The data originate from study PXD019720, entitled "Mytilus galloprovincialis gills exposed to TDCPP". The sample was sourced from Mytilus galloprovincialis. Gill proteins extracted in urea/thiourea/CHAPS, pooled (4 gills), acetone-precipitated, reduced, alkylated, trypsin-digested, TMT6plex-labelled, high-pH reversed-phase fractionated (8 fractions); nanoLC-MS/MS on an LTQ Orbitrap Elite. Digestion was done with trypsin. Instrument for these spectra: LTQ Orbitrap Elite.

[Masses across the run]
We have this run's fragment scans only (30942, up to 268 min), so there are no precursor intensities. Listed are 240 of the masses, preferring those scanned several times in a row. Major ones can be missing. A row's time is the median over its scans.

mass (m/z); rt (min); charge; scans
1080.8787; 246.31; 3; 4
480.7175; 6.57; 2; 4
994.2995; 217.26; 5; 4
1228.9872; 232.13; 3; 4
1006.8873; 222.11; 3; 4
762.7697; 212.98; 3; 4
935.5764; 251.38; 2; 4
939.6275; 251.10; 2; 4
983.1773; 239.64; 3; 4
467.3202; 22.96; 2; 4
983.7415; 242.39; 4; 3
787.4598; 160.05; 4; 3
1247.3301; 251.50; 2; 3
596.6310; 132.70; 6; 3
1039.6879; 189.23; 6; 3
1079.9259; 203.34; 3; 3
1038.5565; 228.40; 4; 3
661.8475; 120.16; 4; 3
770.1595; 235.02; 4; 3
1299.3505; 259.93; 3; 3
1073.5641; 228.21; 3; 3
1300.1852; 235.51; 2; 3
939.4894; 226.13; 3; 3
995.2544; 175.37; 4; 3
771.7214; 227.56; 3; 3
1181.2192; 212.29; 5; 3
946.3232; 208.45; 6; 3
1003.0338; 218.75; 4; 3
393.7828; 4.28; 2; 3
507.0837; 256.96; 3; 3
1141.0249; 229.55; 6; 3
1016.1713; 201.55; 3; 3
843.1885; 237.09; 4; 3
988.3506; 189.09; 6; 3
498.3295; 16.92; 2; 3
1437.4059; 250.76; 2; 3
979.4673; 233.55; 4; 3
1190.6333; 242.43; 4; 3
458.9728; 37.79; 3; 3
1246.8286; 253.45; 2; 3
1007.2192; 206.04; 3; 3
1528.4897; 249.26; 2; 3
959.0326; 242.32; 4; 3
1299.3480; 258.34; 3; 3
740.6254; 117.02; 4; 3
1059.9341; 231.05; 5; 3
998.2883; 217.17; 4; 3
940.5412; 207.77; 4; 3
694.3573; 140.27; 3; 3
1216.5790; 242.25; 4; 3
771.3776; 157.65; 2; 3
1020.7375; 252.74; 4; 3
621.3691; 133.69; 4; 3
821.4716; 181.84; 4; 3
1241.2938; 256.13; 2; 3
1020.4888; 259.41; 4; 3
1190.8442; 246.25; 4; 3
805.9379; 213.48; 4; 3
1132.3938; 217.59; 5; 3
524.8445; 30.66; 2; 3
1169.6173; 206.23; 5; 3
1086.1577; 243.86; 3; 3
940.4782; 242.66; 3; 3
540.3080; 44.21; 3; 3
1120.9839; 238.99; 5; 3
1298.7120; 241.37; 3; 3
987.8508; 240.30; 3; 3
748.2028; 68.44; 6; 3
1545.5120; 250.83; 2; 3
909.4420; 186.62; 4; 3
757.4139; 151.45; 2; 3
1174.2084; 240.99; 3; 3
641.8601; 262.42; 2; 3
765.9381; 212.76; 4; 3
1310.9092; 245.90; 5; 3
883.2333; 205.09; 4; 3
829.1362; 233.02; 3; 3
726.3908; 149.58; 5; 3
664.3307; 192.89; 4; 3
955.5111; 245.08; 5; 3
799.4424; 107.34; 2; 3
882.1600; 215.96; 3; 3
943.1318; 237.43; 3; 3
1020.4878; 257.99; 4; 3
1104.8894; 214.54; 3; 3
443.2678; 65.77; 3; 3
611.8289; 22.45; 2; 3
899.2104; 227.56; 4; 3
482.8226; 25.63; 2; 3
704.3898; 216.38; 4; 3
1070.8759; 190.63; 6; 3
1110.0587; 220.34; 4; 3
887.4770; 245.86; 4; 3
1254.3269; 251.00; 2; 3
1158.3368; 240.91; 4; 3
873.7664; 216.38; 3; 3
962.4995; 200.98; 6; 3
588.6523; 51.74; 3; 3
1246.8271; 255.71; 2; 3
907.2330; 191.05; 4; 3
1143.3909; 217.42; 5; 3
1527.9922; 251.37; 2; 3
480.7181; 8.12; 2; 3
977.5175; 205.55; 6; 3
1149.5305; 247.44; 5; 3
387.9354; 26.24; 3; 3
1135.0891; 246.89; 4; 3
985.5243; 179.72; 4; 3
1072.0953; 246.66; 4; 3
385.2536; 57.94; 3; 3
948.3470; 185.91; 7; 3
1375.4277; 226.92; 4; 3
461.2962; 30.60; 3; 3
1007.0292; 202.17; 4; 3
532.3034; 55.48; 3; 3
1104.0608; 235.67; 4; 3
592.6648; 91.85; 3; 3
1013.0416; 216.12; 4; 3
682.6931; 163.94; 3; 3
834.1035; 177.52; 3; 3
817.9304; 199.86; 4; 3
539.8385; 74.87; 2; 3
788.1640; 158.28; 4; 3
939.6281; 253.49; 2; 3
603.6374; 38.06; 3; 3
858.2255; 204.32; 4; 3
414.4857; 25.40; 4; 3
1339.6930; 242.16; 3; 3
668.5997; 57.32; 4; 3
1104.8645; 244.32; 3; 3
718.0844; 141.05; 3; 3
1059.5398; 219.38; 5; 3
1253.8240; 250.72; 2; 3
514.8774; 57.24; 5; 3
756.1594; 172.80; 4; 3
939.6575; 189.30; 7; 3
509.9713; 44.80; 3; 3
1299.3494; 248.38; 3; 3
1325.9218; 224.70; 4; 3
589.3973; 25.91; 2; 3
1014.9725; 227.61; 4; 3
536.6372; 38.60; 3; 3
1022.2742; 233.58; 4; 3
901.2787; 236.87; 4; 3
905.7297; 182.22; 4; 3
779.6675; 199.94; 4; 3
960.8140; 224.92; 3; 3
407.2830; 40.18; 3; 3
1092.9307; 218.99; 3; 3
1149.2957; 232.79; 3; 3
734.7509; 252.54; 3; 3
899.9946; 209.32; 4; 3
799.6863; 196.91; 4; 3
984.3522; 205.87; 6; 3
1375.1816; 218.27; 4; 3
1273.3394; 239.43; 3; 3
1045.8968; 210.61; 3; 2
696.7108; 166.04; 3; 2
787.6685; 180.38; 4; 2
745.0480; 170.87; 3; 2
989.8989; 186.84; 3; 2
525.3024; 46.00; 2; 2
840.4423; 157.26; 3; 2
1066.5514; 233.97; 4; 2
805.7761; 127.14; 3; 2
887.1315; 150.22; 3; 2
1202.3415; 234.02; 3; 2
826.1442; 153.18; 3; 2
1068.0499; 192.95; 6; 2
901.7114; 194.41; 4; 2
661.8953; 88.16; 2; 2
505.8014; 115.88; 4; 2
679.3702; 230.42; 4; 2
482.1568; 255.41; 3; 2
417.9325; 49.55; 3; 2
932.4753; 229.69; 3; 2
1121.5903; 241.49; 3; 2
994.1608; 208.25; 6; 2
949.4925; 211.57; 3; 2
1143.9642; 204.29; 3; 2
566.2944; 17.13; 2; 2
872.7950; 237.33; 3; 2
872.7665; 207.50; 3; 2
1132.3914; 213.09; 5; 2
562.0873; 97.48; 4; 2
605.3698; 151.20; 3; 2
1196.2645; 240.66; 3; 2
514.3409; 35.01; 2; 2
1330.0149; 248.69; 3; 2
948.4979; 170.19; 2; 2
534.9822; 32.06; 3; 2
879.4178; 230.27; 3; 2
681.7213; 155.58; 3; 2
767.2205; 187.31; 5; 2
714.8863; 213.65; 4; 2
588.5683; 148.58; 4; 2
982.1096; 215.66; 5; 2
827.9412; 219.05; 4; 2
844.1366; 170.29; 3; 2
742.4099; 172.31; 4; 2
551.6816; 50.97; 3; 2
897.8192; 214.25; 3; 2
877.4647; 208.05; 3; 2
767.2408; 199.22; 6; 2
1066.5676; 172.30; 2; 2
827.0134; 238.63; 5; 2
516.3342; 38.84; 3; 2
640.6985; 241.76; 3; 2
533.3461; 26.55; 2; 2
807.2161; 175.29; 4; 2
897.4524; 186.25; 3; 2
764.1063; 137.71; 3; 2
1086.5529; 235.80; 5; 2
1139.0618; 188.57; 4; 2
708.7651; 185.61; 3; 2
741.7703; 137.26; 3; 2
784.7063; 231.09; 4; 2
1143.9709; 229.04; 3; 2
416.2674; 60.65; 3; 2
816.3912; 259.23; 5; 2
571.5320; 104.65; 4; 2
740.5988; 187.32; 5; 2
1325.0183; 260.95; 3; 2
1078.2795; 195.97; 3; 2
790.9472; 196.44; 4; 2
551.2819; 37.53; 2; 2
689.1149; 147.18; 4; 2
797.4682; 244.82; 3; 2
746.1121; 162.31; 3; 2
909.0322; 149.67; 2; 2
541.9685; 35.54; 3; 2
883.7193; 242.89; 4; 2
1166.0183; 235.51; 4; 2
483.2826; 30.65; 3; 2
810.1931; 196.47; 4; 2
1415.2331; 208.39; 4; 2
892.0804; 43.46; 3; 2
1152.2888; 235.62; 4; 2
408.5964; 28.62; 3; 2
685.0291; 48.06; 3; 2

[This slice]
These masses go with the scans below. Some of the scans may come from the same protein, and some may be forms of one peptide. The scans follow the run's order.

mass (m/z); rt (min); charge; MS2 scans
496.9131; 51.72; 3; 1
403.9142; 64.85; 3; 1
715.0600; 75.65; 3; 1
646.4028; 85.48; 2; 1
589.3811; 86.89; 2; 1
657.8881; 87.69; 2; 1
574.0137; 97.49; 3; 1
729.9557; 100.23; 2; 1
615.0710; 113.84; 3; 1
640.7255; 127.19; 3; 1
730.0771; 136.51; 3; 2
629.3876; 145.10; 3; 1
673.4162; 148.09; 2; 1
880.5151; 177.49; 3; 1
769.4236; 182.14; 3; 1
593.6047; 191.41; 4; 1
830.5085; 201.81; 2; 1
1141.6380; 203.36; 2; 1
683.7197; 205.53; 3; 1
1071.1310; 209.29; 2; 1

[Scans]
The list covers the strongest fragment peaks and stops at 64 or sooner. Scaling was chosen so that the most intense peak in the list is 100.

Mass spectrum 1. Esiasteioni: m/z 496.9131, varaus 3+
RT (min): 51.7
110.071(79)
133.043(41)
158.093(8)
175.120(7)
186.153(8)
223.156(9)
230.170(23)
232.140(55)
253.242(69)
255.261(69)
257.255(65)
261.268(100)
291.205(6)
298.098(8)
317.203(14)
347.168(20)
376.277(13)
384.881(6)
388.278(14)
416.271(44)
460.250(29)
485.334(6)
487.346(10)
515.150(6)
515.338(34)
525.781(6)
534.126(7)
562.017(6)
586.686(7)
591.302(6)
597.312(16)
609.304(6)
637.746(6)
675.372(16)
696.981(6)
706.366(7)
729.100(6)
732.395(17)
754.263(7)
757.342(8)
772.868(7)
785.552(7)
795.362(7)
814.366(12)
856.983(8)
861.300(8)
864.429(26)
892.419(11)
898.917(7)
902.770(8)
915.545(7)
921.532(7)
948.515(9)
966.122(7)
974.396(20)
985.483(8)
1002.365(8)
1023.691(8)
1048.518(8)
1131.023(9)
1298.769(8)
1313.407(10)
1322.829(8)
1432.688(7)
Assignment: (tmt)-SVVC(cam)GC(cam)HIDGR (99%)
From: Fucokinase (MGAL_10B040793, A0A8B6H0N6)
Marked peaks: H immonium = 110.071, y(2) = 232.140, b(2) = 416.271, C(cam) immonium = 133.043, b(3) = 515.338, y(4) = 460.250, a(6) = 864.429, cleaved tag = 230.170, y(8) = 974.396, y(3) = 347.168, b(5) = 732.395, b(4) = 675.372, y(5) = 597.312, a(2) = 388.278, b(1) = 317.203, y(7) = 814.366, b(6) = 892.419, a(3) = 487.346, y(6) = 757.342, y(1)-NH3 = 158.093, y(1) = 175.120, internal C(cam)GC(cam)H = 515.150

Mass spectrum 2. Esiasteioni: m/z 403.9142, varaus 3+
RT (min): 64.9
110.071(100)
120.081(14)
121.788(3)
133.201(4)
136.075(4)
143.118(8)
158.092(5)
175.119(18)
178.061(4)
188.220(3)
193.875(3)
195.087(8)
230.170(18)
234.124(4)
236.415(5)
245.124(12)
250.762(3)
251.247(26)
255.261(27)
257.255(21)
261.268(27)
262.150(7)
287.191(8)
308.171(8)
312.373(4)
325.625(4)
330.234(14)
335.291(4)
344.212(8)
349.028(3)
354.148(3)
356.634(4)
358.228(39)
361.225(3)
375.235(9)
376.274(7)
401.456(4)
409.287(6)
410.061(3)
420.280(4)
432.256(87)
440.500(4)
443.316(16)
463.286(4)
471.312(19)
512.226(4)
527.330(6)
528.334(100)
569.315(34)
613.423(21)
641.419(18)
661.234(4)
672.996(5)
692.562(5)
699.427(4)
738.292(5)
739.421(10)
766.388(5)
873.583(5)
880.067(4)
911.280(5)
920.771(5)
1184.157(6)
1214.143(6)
Assignment: (tmt)-GAIGIHGISR (99%)
From: EF-hand domain-containing protein (MGAL_10B024409, A0A8B6CN84)
Marked peaks: b(4) = 528.334, H immonium = 110.071, y(4) = 432.256, b(2) = 358.228, y(5) = 569.315, a(5) = 613.423, b(3) = 471.312, b(5) = 641.419, cleaved tag = 230.170, y(1) = 175.119, a(3) = 443.316, a(2) = 330.234, y(2)-NH3 = 245.124, y(7) = 739.421, y(3) = 375.235, internal GIH = 308.171, internal HG = 195.087, b(1) = 287.191, y(2) = 262.150, y(1)-NH3 = 158.092

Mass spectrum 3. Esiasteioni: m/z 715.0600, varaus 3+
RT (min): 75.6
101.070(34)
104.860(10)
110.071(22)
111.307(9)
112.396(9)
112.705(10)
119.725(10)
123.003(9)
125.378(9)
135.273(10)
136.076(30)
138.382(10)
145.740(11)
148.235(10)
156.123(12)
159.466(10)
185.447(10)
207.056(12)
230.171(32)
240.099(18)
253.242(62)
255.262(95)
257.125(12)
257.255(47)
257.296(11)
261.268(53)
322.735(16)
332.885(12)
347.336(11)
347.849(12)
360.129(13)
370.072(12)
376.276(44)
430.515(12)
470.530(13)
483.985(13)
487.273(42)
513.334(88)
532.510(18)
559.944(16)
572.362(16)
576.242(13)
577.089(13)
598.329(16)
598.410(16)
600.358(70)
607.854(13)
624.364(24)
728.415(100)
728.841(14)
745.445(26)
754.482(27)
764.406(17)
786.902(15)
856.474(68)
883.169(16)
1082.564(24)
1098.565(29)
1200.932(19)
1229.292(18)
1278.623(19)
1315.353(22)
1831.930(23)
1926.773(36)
Assignment: (tmt)-EQLQQQNYQLQHK(tmt) (99%)
From: CCDC113/CCDC96 coiled-coil domain-containing protein (MGAL_10B014763, A0A8B6D3W8)
Marked peaks: b(4) = 728.415, y(2) = 513.334, b(3) = 600.358, b(5) = 856.474, y(1) = 376.276, b(2) = 487.273, Q immonium = 101.070, cleaved tag = 230.171, Y immonium = 136.076, b(7) = 1098.565, y(4) = 754.482, y(3)-NH3 = 624.364, H immonium = 110.071, a(3) = 572.362

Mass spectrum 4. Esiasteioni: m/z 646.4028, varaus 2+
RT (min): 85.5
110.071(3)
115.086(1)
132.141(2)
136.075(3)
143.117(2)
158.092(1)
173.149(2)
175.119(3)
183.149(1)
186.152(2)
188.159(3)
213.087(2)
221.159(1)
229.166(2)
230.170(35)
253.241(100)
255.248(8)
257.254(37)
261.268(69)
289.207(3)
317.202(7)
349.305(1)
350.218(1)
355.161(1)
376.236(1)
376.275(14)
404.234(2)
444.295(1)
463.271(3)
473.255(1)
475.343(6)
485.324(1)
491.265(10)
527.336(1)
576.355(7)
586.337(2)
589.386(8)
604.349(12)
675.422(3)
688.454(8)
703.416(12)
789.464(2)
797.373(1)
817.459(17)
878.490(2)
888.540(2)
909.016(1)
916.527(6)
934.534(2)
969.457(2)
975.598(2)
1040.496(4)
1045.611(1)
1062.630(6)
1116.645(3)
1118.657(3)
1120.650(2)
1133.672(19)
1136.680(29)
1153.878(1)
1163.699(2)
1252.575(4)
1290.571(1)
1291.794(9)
Assignment: (tmt)-SSSLVNVK(tmt) (99%)
From: C-type lectin domain-containing protein (MGAL_10B070121, A0A8B6HL76)
Marked peaks: cleaved tag = 230.170, b(6) = 817.459, y(1) = 376.275, b(4) = 604.349, b(5) = 703.416, b(3) = 491.265, prec = 1291.794, y(3) = 589.386, y(4) = 688.454, a(4) = 576.355, b(1) = 317.202, b(7) = 916.527, y(2) = 475.343, a(3) = 463.271, a(1) = 289.207, a(5) = 675.422, y(7) = 975.598, b(2) = 404.234, a(6) = 789.464, b(4)-H2O = 586.337, a(2) = 376.236, b(3)-H2O = 473.255

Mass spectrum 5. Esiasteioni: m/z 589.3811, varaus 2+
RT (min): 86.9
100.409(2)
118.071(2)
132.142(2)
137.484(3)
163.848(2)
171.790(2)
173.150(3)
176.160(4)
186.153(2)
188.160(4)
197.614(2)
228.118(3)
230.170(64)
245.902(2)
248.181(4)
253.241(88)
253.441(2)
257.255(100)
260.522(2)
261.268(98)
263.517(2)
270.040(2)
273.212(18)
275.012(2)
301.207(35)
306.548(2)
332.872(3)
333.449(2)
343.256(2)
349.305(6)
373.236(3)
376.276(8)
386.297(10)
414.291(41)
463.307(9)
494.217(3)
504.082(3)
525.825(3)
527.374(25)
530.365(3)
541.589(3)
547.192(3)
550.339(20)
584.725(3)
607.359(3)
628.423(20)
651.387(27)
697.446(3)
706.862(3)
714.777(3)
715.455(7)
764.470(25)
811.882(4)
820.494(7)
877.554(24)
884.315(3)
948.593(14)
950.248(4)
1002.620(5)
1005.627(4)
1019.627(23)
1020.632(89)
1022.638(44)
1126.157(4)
Assignment: (tmt)-ALLTSSK(tmt) (98%)
From: Rieske domain-containing protein (MGAL_10B086507, A0A8B6CDT6)
Marked peaks: cleaved tag = 230.170, b(2) = 414.291, b(1) = 301.207, y(4) = 651.387, b(3) = 527.374, y(5) = 764.470, y(6) = 877.554, b(4) = 628.423, y(3) = 550.339, a(1) = 273.212, a(2) = 386.297, y(2) = 463.307, y(1) = 376.276, b(5) = 715.455, b(5)-H2O = 697.446

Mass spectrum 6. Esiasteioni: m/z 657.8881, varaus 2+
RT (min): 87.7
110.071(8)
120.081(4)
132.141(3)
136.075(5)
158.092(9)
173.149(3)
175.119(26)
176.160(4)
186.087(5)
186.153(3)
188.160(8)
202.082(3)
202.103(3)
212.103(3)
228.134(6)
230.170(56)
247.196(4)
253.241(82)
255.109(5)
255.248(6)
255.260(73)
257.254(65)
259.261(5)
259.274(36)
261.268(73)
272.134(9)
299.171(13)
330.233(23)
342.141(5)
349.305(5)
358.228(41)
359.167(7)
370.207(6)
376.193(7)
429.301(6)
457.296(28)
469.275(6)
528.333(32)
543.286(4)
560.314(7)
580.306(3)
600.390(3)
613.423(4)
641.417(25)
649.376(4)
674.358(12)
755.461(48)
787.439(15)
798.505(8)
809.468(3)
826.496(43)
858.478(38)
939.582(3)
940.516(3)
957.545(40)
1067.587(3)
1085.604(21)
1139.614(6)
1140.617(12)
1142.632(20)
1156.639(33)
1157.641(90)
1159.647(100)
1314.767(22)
Assignment: (tmt)-QVALNAISNR (99%)
From: CCDC113/CCDC96 coiled-coil domain-containing protein (MGAL_10B014763, A0A8B6D3W8)
Marked peaks: cleaved tag = 230.170, b(5) = 755.461, b(6) = 826.496, b(1) = 358.228, y(9) = 957.545, y(8) = 858.478, b(3) = 528.333, b(2) = 457.296, y(1) = 175.119, b(4) = 641.417, a(1) = 330.233, prec = 1314.767, y(7) = 787.439, internal ALN = 299.171, y(6) = 674.358, y(2)-NH3 = 272.134, y(1)-NH3 = 158.092, a(6) = 798.505, y(3)-NH3 = 359.167, y(5) = 560.314, y(3) = 376.193, a(2) = 429.301, internal ALNA = 370.207, prec-NH3²⁺ = 649.376, a(4) = 613.423, y(5)-NH3 = 543.286, b(7) = 939.582, b(6)-NH3 = 809.468, y(9)-NH3 = 940.516

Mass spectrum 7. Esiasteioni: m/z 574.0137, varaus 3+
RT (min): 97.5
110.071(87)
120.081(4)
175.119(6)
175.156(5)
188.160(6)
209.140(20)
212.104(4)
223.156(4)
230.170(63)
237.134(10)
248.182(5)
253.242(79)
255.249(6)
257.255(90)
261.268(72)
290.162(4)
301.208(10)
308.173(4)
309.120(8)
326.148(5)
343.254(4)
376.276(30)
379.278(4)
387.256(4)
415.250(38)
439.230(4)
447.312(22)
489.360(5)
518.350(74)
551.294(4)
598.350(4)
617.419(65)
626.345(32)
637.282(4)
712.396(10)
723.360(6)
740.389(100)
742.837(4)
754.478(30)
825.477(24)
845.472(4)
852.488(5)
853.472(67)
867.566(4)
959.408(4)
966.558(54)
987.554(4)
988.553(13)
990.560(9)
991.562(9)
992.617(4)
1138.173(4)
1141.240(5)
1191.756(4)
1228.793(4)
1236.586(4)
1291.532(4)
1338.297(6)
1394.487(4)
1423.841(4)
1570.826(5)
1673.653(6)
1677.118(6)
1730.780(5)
Assignment: (tmt)-ANPNNLLHVAAK(tmt) (99%)
From: VWFD domain-containing protein (MGAL_10B075027, A0A8B6DL53)
Marked peaks: b(5) = 740.389, H immonium = 110.071, y(3) = 518.350, b(6) = 853.472, y(4) = 617.419, cleaved tag = 230.170, b(7) = 966.558, b(2) = 415.250, b(4) = 626.345, y(5) = 754.478, y(1) = 376.276, a(6) = 825.477, y(2) = 447.312, internal HV-CO = 209.140, b(1) = 301.208, internal HV = 237.134, a(5) = 712.396, b(5)-NH3 = 723.360, internal NPN = 326.148, internal HVA = 308.173, internal PNNL = 439.230, a(2) = 387.256, y(6) = 867.566, a(4) = 598.350, internal NP = 212.104

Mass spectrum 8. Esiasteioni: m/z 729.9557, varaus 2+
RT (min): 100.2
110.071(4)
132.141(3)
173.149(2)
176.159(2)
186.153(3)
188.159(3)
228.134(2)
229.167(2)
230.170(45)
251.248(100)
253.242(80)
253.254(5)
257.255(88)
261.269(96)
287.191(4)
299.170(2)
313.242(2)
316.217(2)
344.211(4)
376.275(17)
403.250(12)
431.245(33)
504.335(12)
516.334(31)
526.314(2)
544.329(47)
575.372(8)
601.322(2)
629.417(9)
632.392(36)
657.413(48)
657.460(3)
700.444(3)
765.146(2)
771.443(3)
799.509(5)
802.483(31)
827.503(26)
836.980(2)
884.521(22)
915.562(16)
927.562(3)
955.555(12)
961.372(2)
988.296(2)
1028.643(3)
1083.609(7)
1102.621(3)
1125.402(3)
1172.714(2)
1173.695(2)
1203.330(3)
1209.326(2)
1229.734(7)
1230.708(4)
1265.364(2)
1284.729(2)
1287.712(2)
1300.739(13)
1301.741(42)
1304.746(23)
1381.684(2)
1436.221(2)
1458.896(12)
Assignment: (tmt)-GGSIIAVGAQK(tmt) (99%)
From: Actin-interacting protein 1 (MGAL_10B076930, A0A8B6HDB4)
Marked peaks: b(5) = 657.413, b(4) = 544.329, cleaved tag = 230.170, y(4) = 632.392, b(3) = 431.245, a(4) = 516.334, y(1) = 376.275, a(3) = 403.250, y(2) = 504.335, prec = 1458.896, a(5) = 629.417, y(3) = 575.372, b(2) = 344.211, b(1) = 287.191, b(4)-H2O = 526.314, a(2) = 316.217, internal AVGA = 299.170, internal AVG = 228.134, y(10) = 1172.714

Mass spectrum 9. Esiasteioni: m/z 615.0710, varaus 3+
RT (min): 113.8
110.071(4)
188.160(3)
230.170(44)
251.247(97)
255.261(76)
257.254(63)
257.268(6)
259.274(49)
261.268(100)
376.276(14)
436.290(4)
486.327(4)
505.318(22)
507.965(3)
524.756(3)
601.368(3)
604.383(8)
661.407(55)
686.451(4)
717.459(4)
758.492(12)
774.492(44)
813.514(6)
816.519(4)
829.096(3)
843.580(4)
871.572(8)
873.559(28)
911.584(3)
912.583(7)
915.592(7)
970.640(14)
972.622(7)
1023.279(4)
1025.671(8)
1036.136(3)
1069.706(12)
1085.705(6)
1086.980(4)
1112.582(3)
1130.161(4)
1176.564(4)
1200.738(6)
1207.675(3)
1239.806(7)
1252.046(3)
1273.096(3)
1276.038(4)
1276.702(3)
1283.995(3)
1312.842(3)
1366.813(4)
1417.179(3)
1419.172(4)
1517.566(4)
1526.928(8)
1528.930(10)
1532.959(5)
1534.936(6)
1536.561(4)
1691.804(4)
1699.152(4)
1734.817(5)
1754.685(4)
Assignment: (tmt)-GK(tmt)NIVVLGVEK(tmt) (99%)
From: Proteasome subunit alpha type (MGAL_10B051070, A0A8B6HUT7)
Marked peaks: y(4) = 661.407, cleaved tag = 230.170, y(5) = 774.492, y(6) = 873.559, y(2) = 505.318, y(1) = 376.276, b(5) = 970.640, b(3) = 758.492, b(6) = 1069.706, b(4) = 871.572, y(3) = 604.383, y(7) = 972.622, b(8) = 1239.806, y(8) = 1085.705, a(4) = 843.580, b(4)²⁺ = 436.290

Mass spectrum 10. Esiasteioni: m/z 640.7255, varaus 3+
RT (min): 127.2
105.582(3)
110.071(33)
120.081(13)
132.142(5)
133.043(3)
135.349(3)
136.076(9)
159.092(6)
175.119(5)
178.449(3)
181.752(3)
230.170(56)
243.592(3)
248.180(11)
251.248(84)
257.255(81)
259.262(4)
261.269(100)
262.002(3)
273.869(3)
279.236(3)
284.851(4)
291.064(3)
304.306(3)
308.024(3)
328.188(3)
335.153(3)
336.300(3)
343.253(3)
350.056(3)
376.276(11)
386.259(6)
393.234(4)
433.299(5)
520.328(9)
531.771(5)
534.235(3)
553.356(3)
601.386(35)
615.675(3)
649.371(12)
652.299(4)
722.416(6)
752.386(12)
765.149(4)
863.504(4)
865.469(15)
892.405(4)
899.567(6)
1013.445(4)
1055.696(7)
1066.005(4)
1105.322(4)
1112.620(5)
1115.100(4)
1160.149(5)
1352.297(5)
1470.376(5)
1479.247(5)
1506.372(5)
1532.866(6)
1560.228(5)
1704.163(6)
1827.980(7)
Assignment: (tmt)-YMDILPK(tmt)PQK(tmt) (55%)
From: Citronellyl-CoA dehydrogenase (MGAL_10B019833, A0A8B6DIA7), if the peptide is right
Marked peaks: cleaved tag = 230.170, y(3) = 601.386, b(5) = 865.469, b(4) = 752.386, y(1) = 376.276, Y immonium = 136.076, y(5) = 1055.696, b(1) = 393.234

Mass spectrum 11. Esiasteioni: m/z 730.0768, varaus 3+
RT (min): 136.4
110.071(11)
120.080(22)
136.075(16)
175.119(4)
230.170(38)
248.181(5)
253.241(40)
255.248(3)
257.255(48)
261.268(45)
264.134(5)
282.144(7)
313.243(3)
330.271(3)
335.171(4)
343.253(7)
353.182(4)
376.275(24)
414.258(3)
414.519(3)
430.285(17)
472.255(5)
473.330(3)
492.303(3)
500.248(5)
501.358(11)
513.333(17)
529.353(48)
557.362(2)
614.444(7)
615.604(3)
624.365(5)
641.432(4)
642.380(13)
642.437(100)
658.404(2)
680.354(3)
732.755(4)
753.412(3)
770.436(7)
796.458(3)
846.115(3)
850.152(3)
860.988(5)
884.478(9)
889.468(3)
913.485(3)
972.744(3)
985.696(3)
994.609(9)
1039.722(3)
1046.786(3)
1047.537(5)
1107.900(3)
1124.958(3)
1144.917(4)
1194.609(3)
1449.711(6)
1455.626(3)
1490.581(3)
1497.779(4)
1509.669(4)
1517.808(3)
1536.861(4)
Assignment: (tmt)-LSVIPPSAFYNQEHK(tmt) (99%)
From: Kynurenine---oxoglutarate transaminase / cysteine-S-conjugate beta-lyase / glutamine (MGAL_10B066677, A0A8B6CIR3)
Marked peaks: b(4) = 642.437, b(3) = 529.353, cleaved tag = 230.170, y(1) = 376.275, F immonium = 120.080, y(2) = 513.333, b(2) = 430.285, Y immonium = 136.075, y(3) = 642.380, a(3) = 501.358, H immonium = 110.071, b(8) = 994.609, y(5) = 884.478, internal PPS = 282.144, a(4) = 614.444, b(1) = 343.253, y(4) = 770.436, y(10) = 1449.711, internal PPS-H2O = 264.134, internal PPSAF = 500.248, y(3)-H2O = 624.365, y(6) = 1047.537, internal PPSA = 353.182, y(4)-NH3 = 753.412, y(7) = 1194.609

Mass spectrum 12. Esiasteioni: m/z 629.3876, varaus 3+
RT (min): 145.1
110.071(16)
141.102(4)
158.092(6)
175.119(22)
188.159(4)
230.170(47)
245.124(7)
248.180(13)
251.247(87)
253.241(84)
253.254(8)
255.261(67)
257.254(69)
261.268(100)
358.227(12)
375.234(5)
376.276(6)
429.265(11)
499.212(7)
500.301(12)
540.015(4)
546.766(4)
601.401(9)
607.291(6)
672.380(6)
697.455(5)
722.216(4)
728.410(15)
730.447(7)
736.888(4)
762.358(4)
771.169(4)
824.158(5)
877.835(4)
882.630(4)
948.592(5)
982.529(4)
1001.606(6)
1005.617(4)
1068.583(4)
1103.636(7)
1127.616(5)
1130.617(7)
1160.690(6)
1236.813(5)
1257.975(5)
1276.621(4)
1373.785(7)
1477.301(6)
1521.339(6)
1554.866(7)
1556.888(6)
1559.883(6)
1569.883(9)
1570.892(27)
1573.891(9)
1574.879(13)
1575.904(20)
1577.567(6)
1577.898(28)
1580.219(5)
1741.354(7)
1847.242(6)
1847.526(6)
Assignment: (tmt)-QAALDK(tmt)AELLLSR (90%)
From: Programmed cell death protein 4 (MGAL_10B022127, A0A8B6GZ77)
Marked peaks: cleaved tag = 230.170, y(1) = 175.119, b(5) = 728.410, b(1) = 358.227, b(3) = 500.301, b(2) = 429.265, y(5) = 601.401, y(2)-NH3 = 245.124, y(6) = 730.447, y(1)-NH3 = 158.092, y(3) = 375.234

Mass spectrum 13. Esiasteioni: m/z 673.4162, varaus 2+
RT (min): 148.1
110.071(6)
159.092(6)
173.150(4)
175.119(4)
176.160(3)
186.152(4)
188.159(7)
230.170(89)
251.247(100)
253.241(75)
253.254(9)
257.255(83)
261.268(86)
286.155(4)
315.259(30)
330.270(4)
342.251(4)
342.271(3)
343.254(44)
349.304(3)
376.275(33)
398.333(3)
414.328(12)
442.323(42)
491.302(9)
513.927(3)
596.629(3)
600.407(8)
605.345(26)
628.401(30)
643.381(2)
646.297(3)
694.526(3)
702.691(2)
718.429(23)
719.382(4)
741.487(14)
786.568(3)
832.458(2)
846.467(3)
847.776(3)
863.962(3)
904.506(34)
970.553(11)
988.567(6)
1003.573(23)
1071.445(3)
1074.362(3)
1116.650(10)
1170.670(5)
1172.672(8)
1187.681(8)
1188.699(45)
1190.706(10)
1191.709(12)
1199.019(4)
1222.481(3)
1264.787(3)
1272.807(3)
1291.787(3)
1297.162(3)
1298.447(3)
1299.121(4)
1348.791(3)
Assignment: (tmt)-LVWLNDK(tmt) (99%)
From: Actin-interacting protein 1 (MGAL_10B076930, A0A8B6HDB4)
Marked peaks: cleaved tag = 230.170, b(1) = 343.254, b(2) = 442.323, y(5) = 904.506, y(1) = 376.275, b(3) = 628.401, a(1) = 315.259, y(3) = 605.345, y(6) = 1003.573, y(4) = 718.429, b(4) = 741.487, a(2) = 414.328, b(6) = 970.553, y(2) = 491.302, a(3) = 600.407, W immonium = 159.092

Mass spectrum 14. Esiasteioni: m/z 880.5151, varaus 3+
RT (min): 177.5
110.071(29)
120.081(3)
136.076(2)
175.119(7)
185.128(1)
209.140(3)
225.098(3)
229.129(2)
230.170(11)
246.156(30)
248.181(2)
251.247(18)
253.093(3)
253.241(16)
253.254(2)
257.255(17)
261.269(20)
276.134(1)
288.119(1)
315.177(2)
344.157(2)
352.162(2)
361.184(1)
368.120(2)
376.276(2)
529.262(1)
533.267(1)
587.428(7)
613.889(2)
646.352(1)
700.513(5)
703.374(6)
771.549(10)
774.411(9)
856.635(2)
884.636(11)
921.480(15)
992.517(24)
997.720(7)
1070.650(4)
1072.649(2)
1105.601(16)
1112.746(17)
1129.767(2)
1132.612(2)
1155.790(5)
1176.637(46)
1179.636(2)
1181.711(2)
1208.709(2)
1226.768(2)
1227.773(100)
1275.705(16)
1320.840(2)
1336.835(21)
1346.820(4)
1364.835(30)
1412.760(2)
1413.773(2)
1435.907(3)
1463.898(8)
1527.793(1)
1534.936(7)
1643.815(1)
Assignment: (tmt)-K(tmt)IALLDDHVALAFAGLTADAR (99%)
From: Proteasome subunit alpha type (MGAL_10B051070, A0A8B6HUT7)
Marked peaks: b(7) = 1227.773, y(12) = 1176.637, y(2) = 246.156, b(8) = 1364.835, H immonium = 110.071, y(10) = 992.517, a(8) = 1336.835, b(6) = 1112.746, y(11) = 1105.601, y(13) = 1275.705, y(9) = 921.480, cleaved tag = 230.170, b(4) = 884.636, b(3) = 771.549, y(8) = 774.411, b(9) = 1463.898, b(1) = 587.428, y(1) = 175.119, b(5) = 997.720, b(10) = 1534.936, y(7) = 703.374, b(2) = 700.513, b(8)-H2O = 1346.820, F immonium = 120.081, a(9) = 1435.907, internal DH-CO = 225.098, internal DH = 253.093, y(14)+i = 1413.773, y(2)-NH3 = 229.129, y(14) = 1412.760, a(4) = 856.635, y(3)-NH3 = 344.157, internal DHV = 352.162, internal DDH = 368.120, internal IA = 185.128, internal TAD = 288.119, y(15) = 1527.793, internal FAG = 276.134, y(5) = 533.267, y(3) = 361.184, y(6) = 646.352

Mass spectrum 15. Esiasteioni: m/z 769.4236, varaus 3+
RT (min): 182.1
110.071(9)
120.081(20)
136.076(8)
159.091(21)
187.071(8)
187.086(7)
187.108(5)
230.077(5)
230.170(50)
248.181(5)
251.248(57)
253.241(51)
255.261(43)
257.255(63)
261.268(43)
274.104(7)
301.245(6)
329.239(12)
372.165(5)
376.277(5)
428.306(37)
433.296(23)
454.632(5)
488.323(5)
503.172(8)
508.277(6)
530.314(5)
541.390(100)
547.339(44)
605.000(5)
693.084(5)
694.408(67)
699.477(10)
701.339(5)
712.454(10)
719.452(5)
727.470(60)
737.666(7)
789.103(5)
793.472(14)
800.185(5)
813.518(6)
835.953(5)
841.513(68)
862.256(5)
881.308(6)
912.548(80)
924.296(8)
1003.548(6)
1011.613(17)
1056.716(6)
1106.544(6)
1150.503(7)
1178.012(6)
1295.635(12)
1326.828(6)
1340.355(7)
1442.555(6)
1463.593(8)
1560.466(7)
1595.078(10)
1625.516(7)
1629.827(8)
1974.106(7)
Assignment: (tmt)-VVLWNAVSGENDVFNGK(tmt) (99%)
From: Actin-interacting protein 1 (MGAL_10B076930, A0A8B6HDB4)
Marked peaks: b(3) = 541.390, b(6) = 912.548, b(5) = 841.513, y(4) = 694.408, b(4) = 727.470, cleaved tag = 230.170, y(3) = 547.339, b(2) = 428.306, y(2) = 433.296, W immonium = 159.091, F immonium = 120.081, b(7) = 1011.613, y(5) = 793.472, y(10) = 1295.635, b(1) = 329.239, a(4) = 699.477, internal GE = 187.071, internal SGE = 274.104, a(5) = 813.518, a(1) = 301.245, internal WNA = 372.165, y(1) = 376.277, internal ND = 230.077, y(3)-NH3 = 530.314, internal VS = 187.108

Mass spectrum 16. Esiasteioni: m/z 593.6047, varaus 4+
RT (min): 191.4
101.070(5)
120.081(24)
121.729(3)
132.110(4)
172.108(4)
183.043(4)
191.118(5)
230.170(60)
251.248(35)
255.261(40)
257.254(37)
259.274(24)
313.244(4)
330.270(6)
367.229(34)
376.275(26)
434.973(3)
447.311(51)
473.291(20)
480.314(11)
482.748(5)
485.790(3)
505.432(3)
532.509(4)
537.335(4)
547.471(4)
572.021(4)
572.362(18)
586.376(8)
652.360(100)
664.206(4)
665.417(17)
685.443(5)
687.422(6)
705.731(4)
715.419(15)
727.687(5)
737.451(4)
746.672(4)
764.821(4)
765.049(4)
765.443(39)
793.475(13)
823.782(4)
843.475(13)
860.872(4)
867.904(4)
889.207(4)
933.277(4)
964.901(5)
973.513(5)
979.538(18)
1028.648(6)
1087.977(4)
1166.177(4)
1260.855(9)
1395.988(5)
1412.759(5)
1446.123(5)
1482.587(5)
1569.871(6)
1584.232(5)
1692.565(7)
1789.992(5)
Assignment: (tmt)-HLGDLVDK(tmt)LEQAFAK(tmt) (99%)
From: VWFD domain-containing protein (MGAL_10B075027, A0A8B6DL53)
Marked peaks: b(4) = 652.360, cleaved tag = 230.170, y(2) = 447.311, b(5) = 765.443, b(1) = 367.229, y(1) = 376.275, F immonium = 120.081, internal DK(tmt) = 473.291, b(7) = 979.538, internal VDK(tmt) = 572.362, y(4) = 665.417, internal DK(tmt)LE = 715.419, y(5) = 793.475, b(2) = 480.314, internal DK(tmt)L = 586.376, Q immonium = 101.070, internal LVDK(tmt) = 685.443, b(3) = 537.335, a(5) = 737.451

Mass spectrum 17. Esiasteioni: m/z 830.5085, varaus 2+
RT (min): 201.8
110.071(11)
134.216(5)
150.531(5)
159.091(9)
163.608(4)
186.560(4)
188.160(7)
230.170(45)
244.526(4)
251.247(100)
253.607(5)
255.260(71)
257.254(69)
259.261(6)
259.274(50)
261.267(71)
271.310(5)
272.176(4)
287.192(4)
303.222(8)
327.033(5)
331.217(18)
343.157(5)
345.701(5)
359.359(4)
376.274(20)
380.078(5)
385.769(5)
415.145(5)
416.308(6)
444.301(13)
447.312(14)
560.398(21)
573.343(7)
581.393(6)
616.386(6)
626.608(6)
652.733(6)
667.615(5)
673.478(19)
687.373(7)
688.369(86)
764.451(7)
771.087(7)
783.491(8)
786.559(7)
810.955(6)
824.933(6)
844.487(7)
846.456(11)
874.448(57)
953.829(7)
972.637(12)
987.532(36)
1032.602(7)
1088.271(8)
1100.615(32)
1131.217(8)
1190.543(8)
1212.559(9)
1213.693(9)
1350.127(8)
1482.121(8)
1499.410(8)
Assignment: (tmt)-TIEDWIILAK(tmt) (99%)
From: DUF268 domain-containing protein (MGAL_10B052326, A0A8B6CV75)
Marked peaks: b(4) = 688.369, b(5) = 874.448, cleaved tag = 230.170, b(6) = 987.532, b(7) = 1100.615, y(3) = 560.398, y(1) = 376.274, y(4) = 673.478, b(1) = 331.217, y(2) = 447.312, b(2) = 444.301, y(6) = 972.637, a(5) = 846.456, b(8) = 1213.693, W immonium = 159.091, a(1) = 303.222, b(3) = 573.343, y(5) = 786.559, a(2) = 416.308

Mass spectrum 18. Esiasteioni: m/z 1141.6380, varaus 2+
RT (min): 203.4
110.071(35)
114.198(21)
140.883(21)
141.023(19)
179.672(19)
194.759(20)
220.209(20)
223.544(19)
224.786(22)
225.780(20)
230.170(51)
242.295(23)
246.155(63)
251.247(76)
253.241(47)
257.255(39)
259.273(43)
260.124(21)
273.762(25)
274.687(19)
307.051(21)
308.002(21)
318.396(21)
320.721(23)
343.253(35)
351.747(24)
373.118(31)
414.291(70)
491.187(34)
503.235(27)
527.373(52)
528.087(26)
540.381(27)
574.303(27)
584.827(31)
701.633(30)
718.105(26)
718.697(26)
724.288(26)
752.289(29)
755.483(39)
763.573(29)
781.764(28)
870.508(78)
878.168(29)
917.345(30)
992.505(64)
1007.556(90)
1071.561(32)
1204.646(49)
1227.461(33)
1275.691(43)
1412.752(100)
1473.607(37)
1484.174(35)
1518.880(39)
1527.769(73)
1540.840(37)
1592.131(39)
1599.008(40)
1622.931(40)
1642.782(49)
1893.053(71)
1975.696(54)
Compared with scan 14, this peptide measures about 357.26 Da lighter. The peaks in common include that scan's y(2), y(10), y(13), y(14) and y(15). Moved by the same mass: that scan's b(2) to 343.253 (b(1) here), b(3) to 414.291 (b(2) here), b(4) to 527.373 (b(3) here), b(6) to 755.483 (b(5) here), b(7) to 870.508 (b(6) here).
Assignment: (tmt)-IALLDDHVALAFAGLTADAR (90%)
From: Proteasome subunit alpha type (MGAL_10B051070, A0A8B6HUT7)
Marked peaks: y(14) = 1412.752, b(7) = 1007.556, b(6) = 870.508, y(15) = 1527.769, b(2) = 414.291, y(10) = 992.505, y(2) = 246.155, b(3) = 527.373, cleaved tag = 230.170, y(16) = 1642.782, y(13) = 1275.691, b(5) = 755.483, b(1) = 343.253, H immonium = 110.071

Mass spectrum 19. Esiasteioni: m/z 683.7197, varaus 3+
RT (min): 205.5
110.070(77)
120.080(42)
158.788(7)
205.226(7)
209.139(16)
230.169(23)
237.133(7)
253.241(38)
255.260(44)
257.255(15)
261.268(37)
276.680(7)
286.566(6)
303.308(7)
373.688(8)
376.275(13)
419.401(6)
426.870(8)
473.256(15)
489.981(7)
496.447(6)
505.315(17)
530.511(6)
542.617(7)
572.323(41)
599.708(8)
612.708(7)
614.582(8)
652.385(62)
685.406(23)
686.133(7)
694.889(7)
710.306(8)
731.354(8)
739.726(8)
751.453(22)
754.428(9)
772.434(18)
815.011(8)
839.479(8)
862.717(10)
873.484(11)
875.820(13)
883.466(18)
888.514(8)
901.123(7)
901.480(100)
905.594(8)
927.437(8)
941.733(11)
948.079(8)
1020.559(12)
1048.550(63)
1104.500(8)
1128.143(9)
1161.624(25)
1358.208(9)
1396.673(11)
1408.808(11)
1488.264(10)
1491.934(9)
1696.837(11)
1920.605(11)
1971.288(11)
Assignment: (tmt)-DQVLSEFLHVFEK(tmt) (99%)
From: EF-hand domain-containing protein (MGAL_10B024409, A0A8B6CN84)
Marked peaks: b(6) = 901.480, H immonium = 110.070, b(7) = 1048.550, y(3) = 652.385, F immonium = 120.080, b(3) = 572.323, b(8) = 1161.624, b(4) = 685.406, cleaved tag = 230.169, y(4) = 751.453, b(6)-H2O = 883.466, b(5) = 772.434, y(2) = 505.315, internal HV-CO = 209.139, b(2) = 473.256, y(1) = 376.275, a(7) = 1020.559, a(6) = 873.484, b(5)-H2O = 754.428, y(5) = 888.514, internal HV = 237.133

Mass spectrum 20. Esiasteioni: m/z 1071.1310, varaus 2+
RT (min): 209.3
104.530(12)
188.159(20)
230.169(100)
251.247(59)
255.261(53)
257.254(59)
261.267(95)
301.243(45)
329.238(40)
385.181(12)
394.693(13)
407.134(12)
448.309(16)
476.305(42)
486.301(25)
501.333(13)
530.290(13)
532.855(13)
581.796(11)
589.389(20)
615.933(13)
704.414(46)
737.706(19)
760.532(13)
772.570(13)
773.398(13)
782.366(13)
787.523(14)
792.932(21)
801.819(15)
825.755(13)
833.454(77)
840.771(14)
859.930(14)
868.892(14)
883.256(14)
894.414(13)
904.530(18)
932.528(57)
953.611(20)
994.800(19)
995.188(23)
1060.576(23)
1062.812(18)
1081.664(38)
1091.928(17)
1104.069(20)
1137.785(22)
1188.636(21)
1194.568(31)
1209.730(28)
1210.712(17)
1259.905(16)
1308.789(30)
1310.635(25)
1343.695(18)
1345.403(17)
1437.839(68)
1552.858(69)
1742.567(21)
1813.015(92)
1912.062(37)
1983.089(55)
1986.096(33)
Assignment: (tmt)-VFIDEVQQQILLPTIR (99%)
From: Eukaryotic translation initiation factor 3 subunit L (MGAL_10B042192, A0A8B6FQN1)
Marked peaks: cleaved tag = 230.169, y(15) = 1813.015, b(5) = 833.454, y(13) = 1552.858, y(12) = 1437.839, b(6) = 932.528, b(4) = 704.414, a(1) = 301.243, b(2) = 476.305, b(1) = 329.238, y(9) = 1081.664, y(11) = 1308.789, y(10) = 1209.730, y(4) = 486.301, b(7) = 1060.576, b(8) = 1188.636, y(8) = 953.611, b(3) = 589.389, a(6) = 904.530, a(2) = 448.309, internal QQQ = 385.181

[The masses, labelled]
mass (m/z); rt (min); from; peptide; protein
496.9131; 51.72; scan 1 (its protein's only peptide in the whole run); (tmt)-SVVC(cam)GC(cam)HIDGR; Fucokinase (A0A8B6H0N6) (rests on one peptide)
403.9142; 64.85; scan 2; (tmt)-GAIGIHGISR; EF-hand domain-containing protein (A0A8B6CN84)
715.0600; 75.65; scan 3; (tmt)-EQLQQQNYQLQHK(tmt); CCDC113/CCDC96 coiled-coil domain-containing protein (A0A8B6D3W8)
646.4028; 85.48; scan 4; (tmt)-SSSLVNVK(tmt); C-type lectin domain-containing protein (A0A8B6HL76)
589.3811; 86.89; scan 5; (tmt)-ALLTSSK(tmt); Rieske domain-containing protein (A0A8B6CDT6)
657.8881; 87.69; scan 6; (tmt)-QVALNAISNR; CCDC113/CCDC96 coiled-coil domain-containing protein (A0A8B6D3W8)
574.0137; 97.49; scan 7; (tmt)-ANPNNLLHVAAK(tmt); VWFD domain-containing protein (A0A8B6DL53)
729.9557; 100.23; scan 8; (tmt)-GGSIIAVGAQK(tmt); Actin-interacting protein 1 (A0A8B6HDB4)
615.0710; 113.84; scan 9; (tmt)-GK(tmt)NIVVLGVEK(tmt); Proteasome subunit alpha type (A0A8B6HUT7)
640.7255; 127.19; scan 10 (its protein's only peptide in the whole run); (tmt)-YMDILPK(tmt)PQK(tmt) (uncertain); Citronellyl-CoA dehydrogenase (A0A8B6DIA7), if the peptide is right (rests on one peptide)
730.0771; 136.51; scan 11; (tmt)-LSVIPPSAFYNQEHK(tmt); Kynurenine---oxoglutarate transaminase / cysteine-S-conjugate beta-lyase / glutamine (A0A8B6CIR3)
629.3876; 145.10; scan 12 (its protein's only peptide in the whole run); (tmt)-QAALDK(tmt)AELLLSR; Programmed cell death protein 4 (A0A8B6GZ77) (rests on one peptide)
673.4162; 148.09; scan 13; (tmt)-LVWLNDK(tmt); Actin-interacting protein 1 (A0A8B6HDB4)
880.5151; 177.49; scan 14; (tmt)-K(tmt)IALLDDHVALAFAGLTADAR; Proteasome subunit alpha type (A0A8B6HUT7)
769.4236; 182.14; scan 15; (tmt)-VVLWNAVSGENDVFNGK(tmt); Actin-interacting protein 1 (A0A8B6HDB4)
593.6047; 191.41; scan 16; (tmt)-HLGDLVDK(tmt)LEQAFAK(tmt); VWFD domain-containing protein (A0A8B6DL53)
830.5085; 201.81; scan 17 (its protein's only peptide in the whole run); (tmt)-TIEDWIILAK(tmt); DUF268 domain-containing protein (A0A8B6CV75) (rests on one peptide)
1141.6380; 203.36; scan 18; (tmt)-IALLDDHVALAFAGLTADAR; Proteasome subunit alpha type (A0A8B6HUT7)
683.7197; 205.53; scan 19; (tmt)-DQVLSEFLHVFEK(tmt); EF-hand domain-containing protein (A0A8B6CN84)
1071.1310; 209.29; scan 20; (tmt)-VFIDEVQQQILLPTIR; Eukaryotic translation initiation factor 3 subunit L (A0A8B6FQN1)

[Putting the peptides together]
- Scans 2 and 19: 2 peptides of EF-hand domain-containing protein (MGAL_10B024409, A0A8B6CN84). These scans cover residues 16-25 and 136-148 of its 187 residues.
- Scans 3 and 6: 2 peptides of CCDC113/CCDC96 coiled-coil domain-containing protein (MGAL_10B014763, A0A8B6D3W8). These scans cover residues 260-272 and 352-361 of its 567 residues.
- Scans 7 and 16: 2 peptides of VWFD domain-containing protein (MGAL_10B075027, A0A8B6DL53). These scans cover residues 568-579 and 1340-1354 of its 1621 residues.
- Scans 8, 13 and 15: 3 peptides of Actin-interacting protein 1 (MGAL_10B076930, A0A8B6HDB4). These scans cover residues 344-360, 451-461 and 576-582 of its 599 residues.
- Scans 9, 14 and 18: 3 peptides of Proteasome subunit alpha type (MGAL_10B051070, A0A8B6HUT7). These scans cover residues 39-49 and 63-83 of its 249 residues.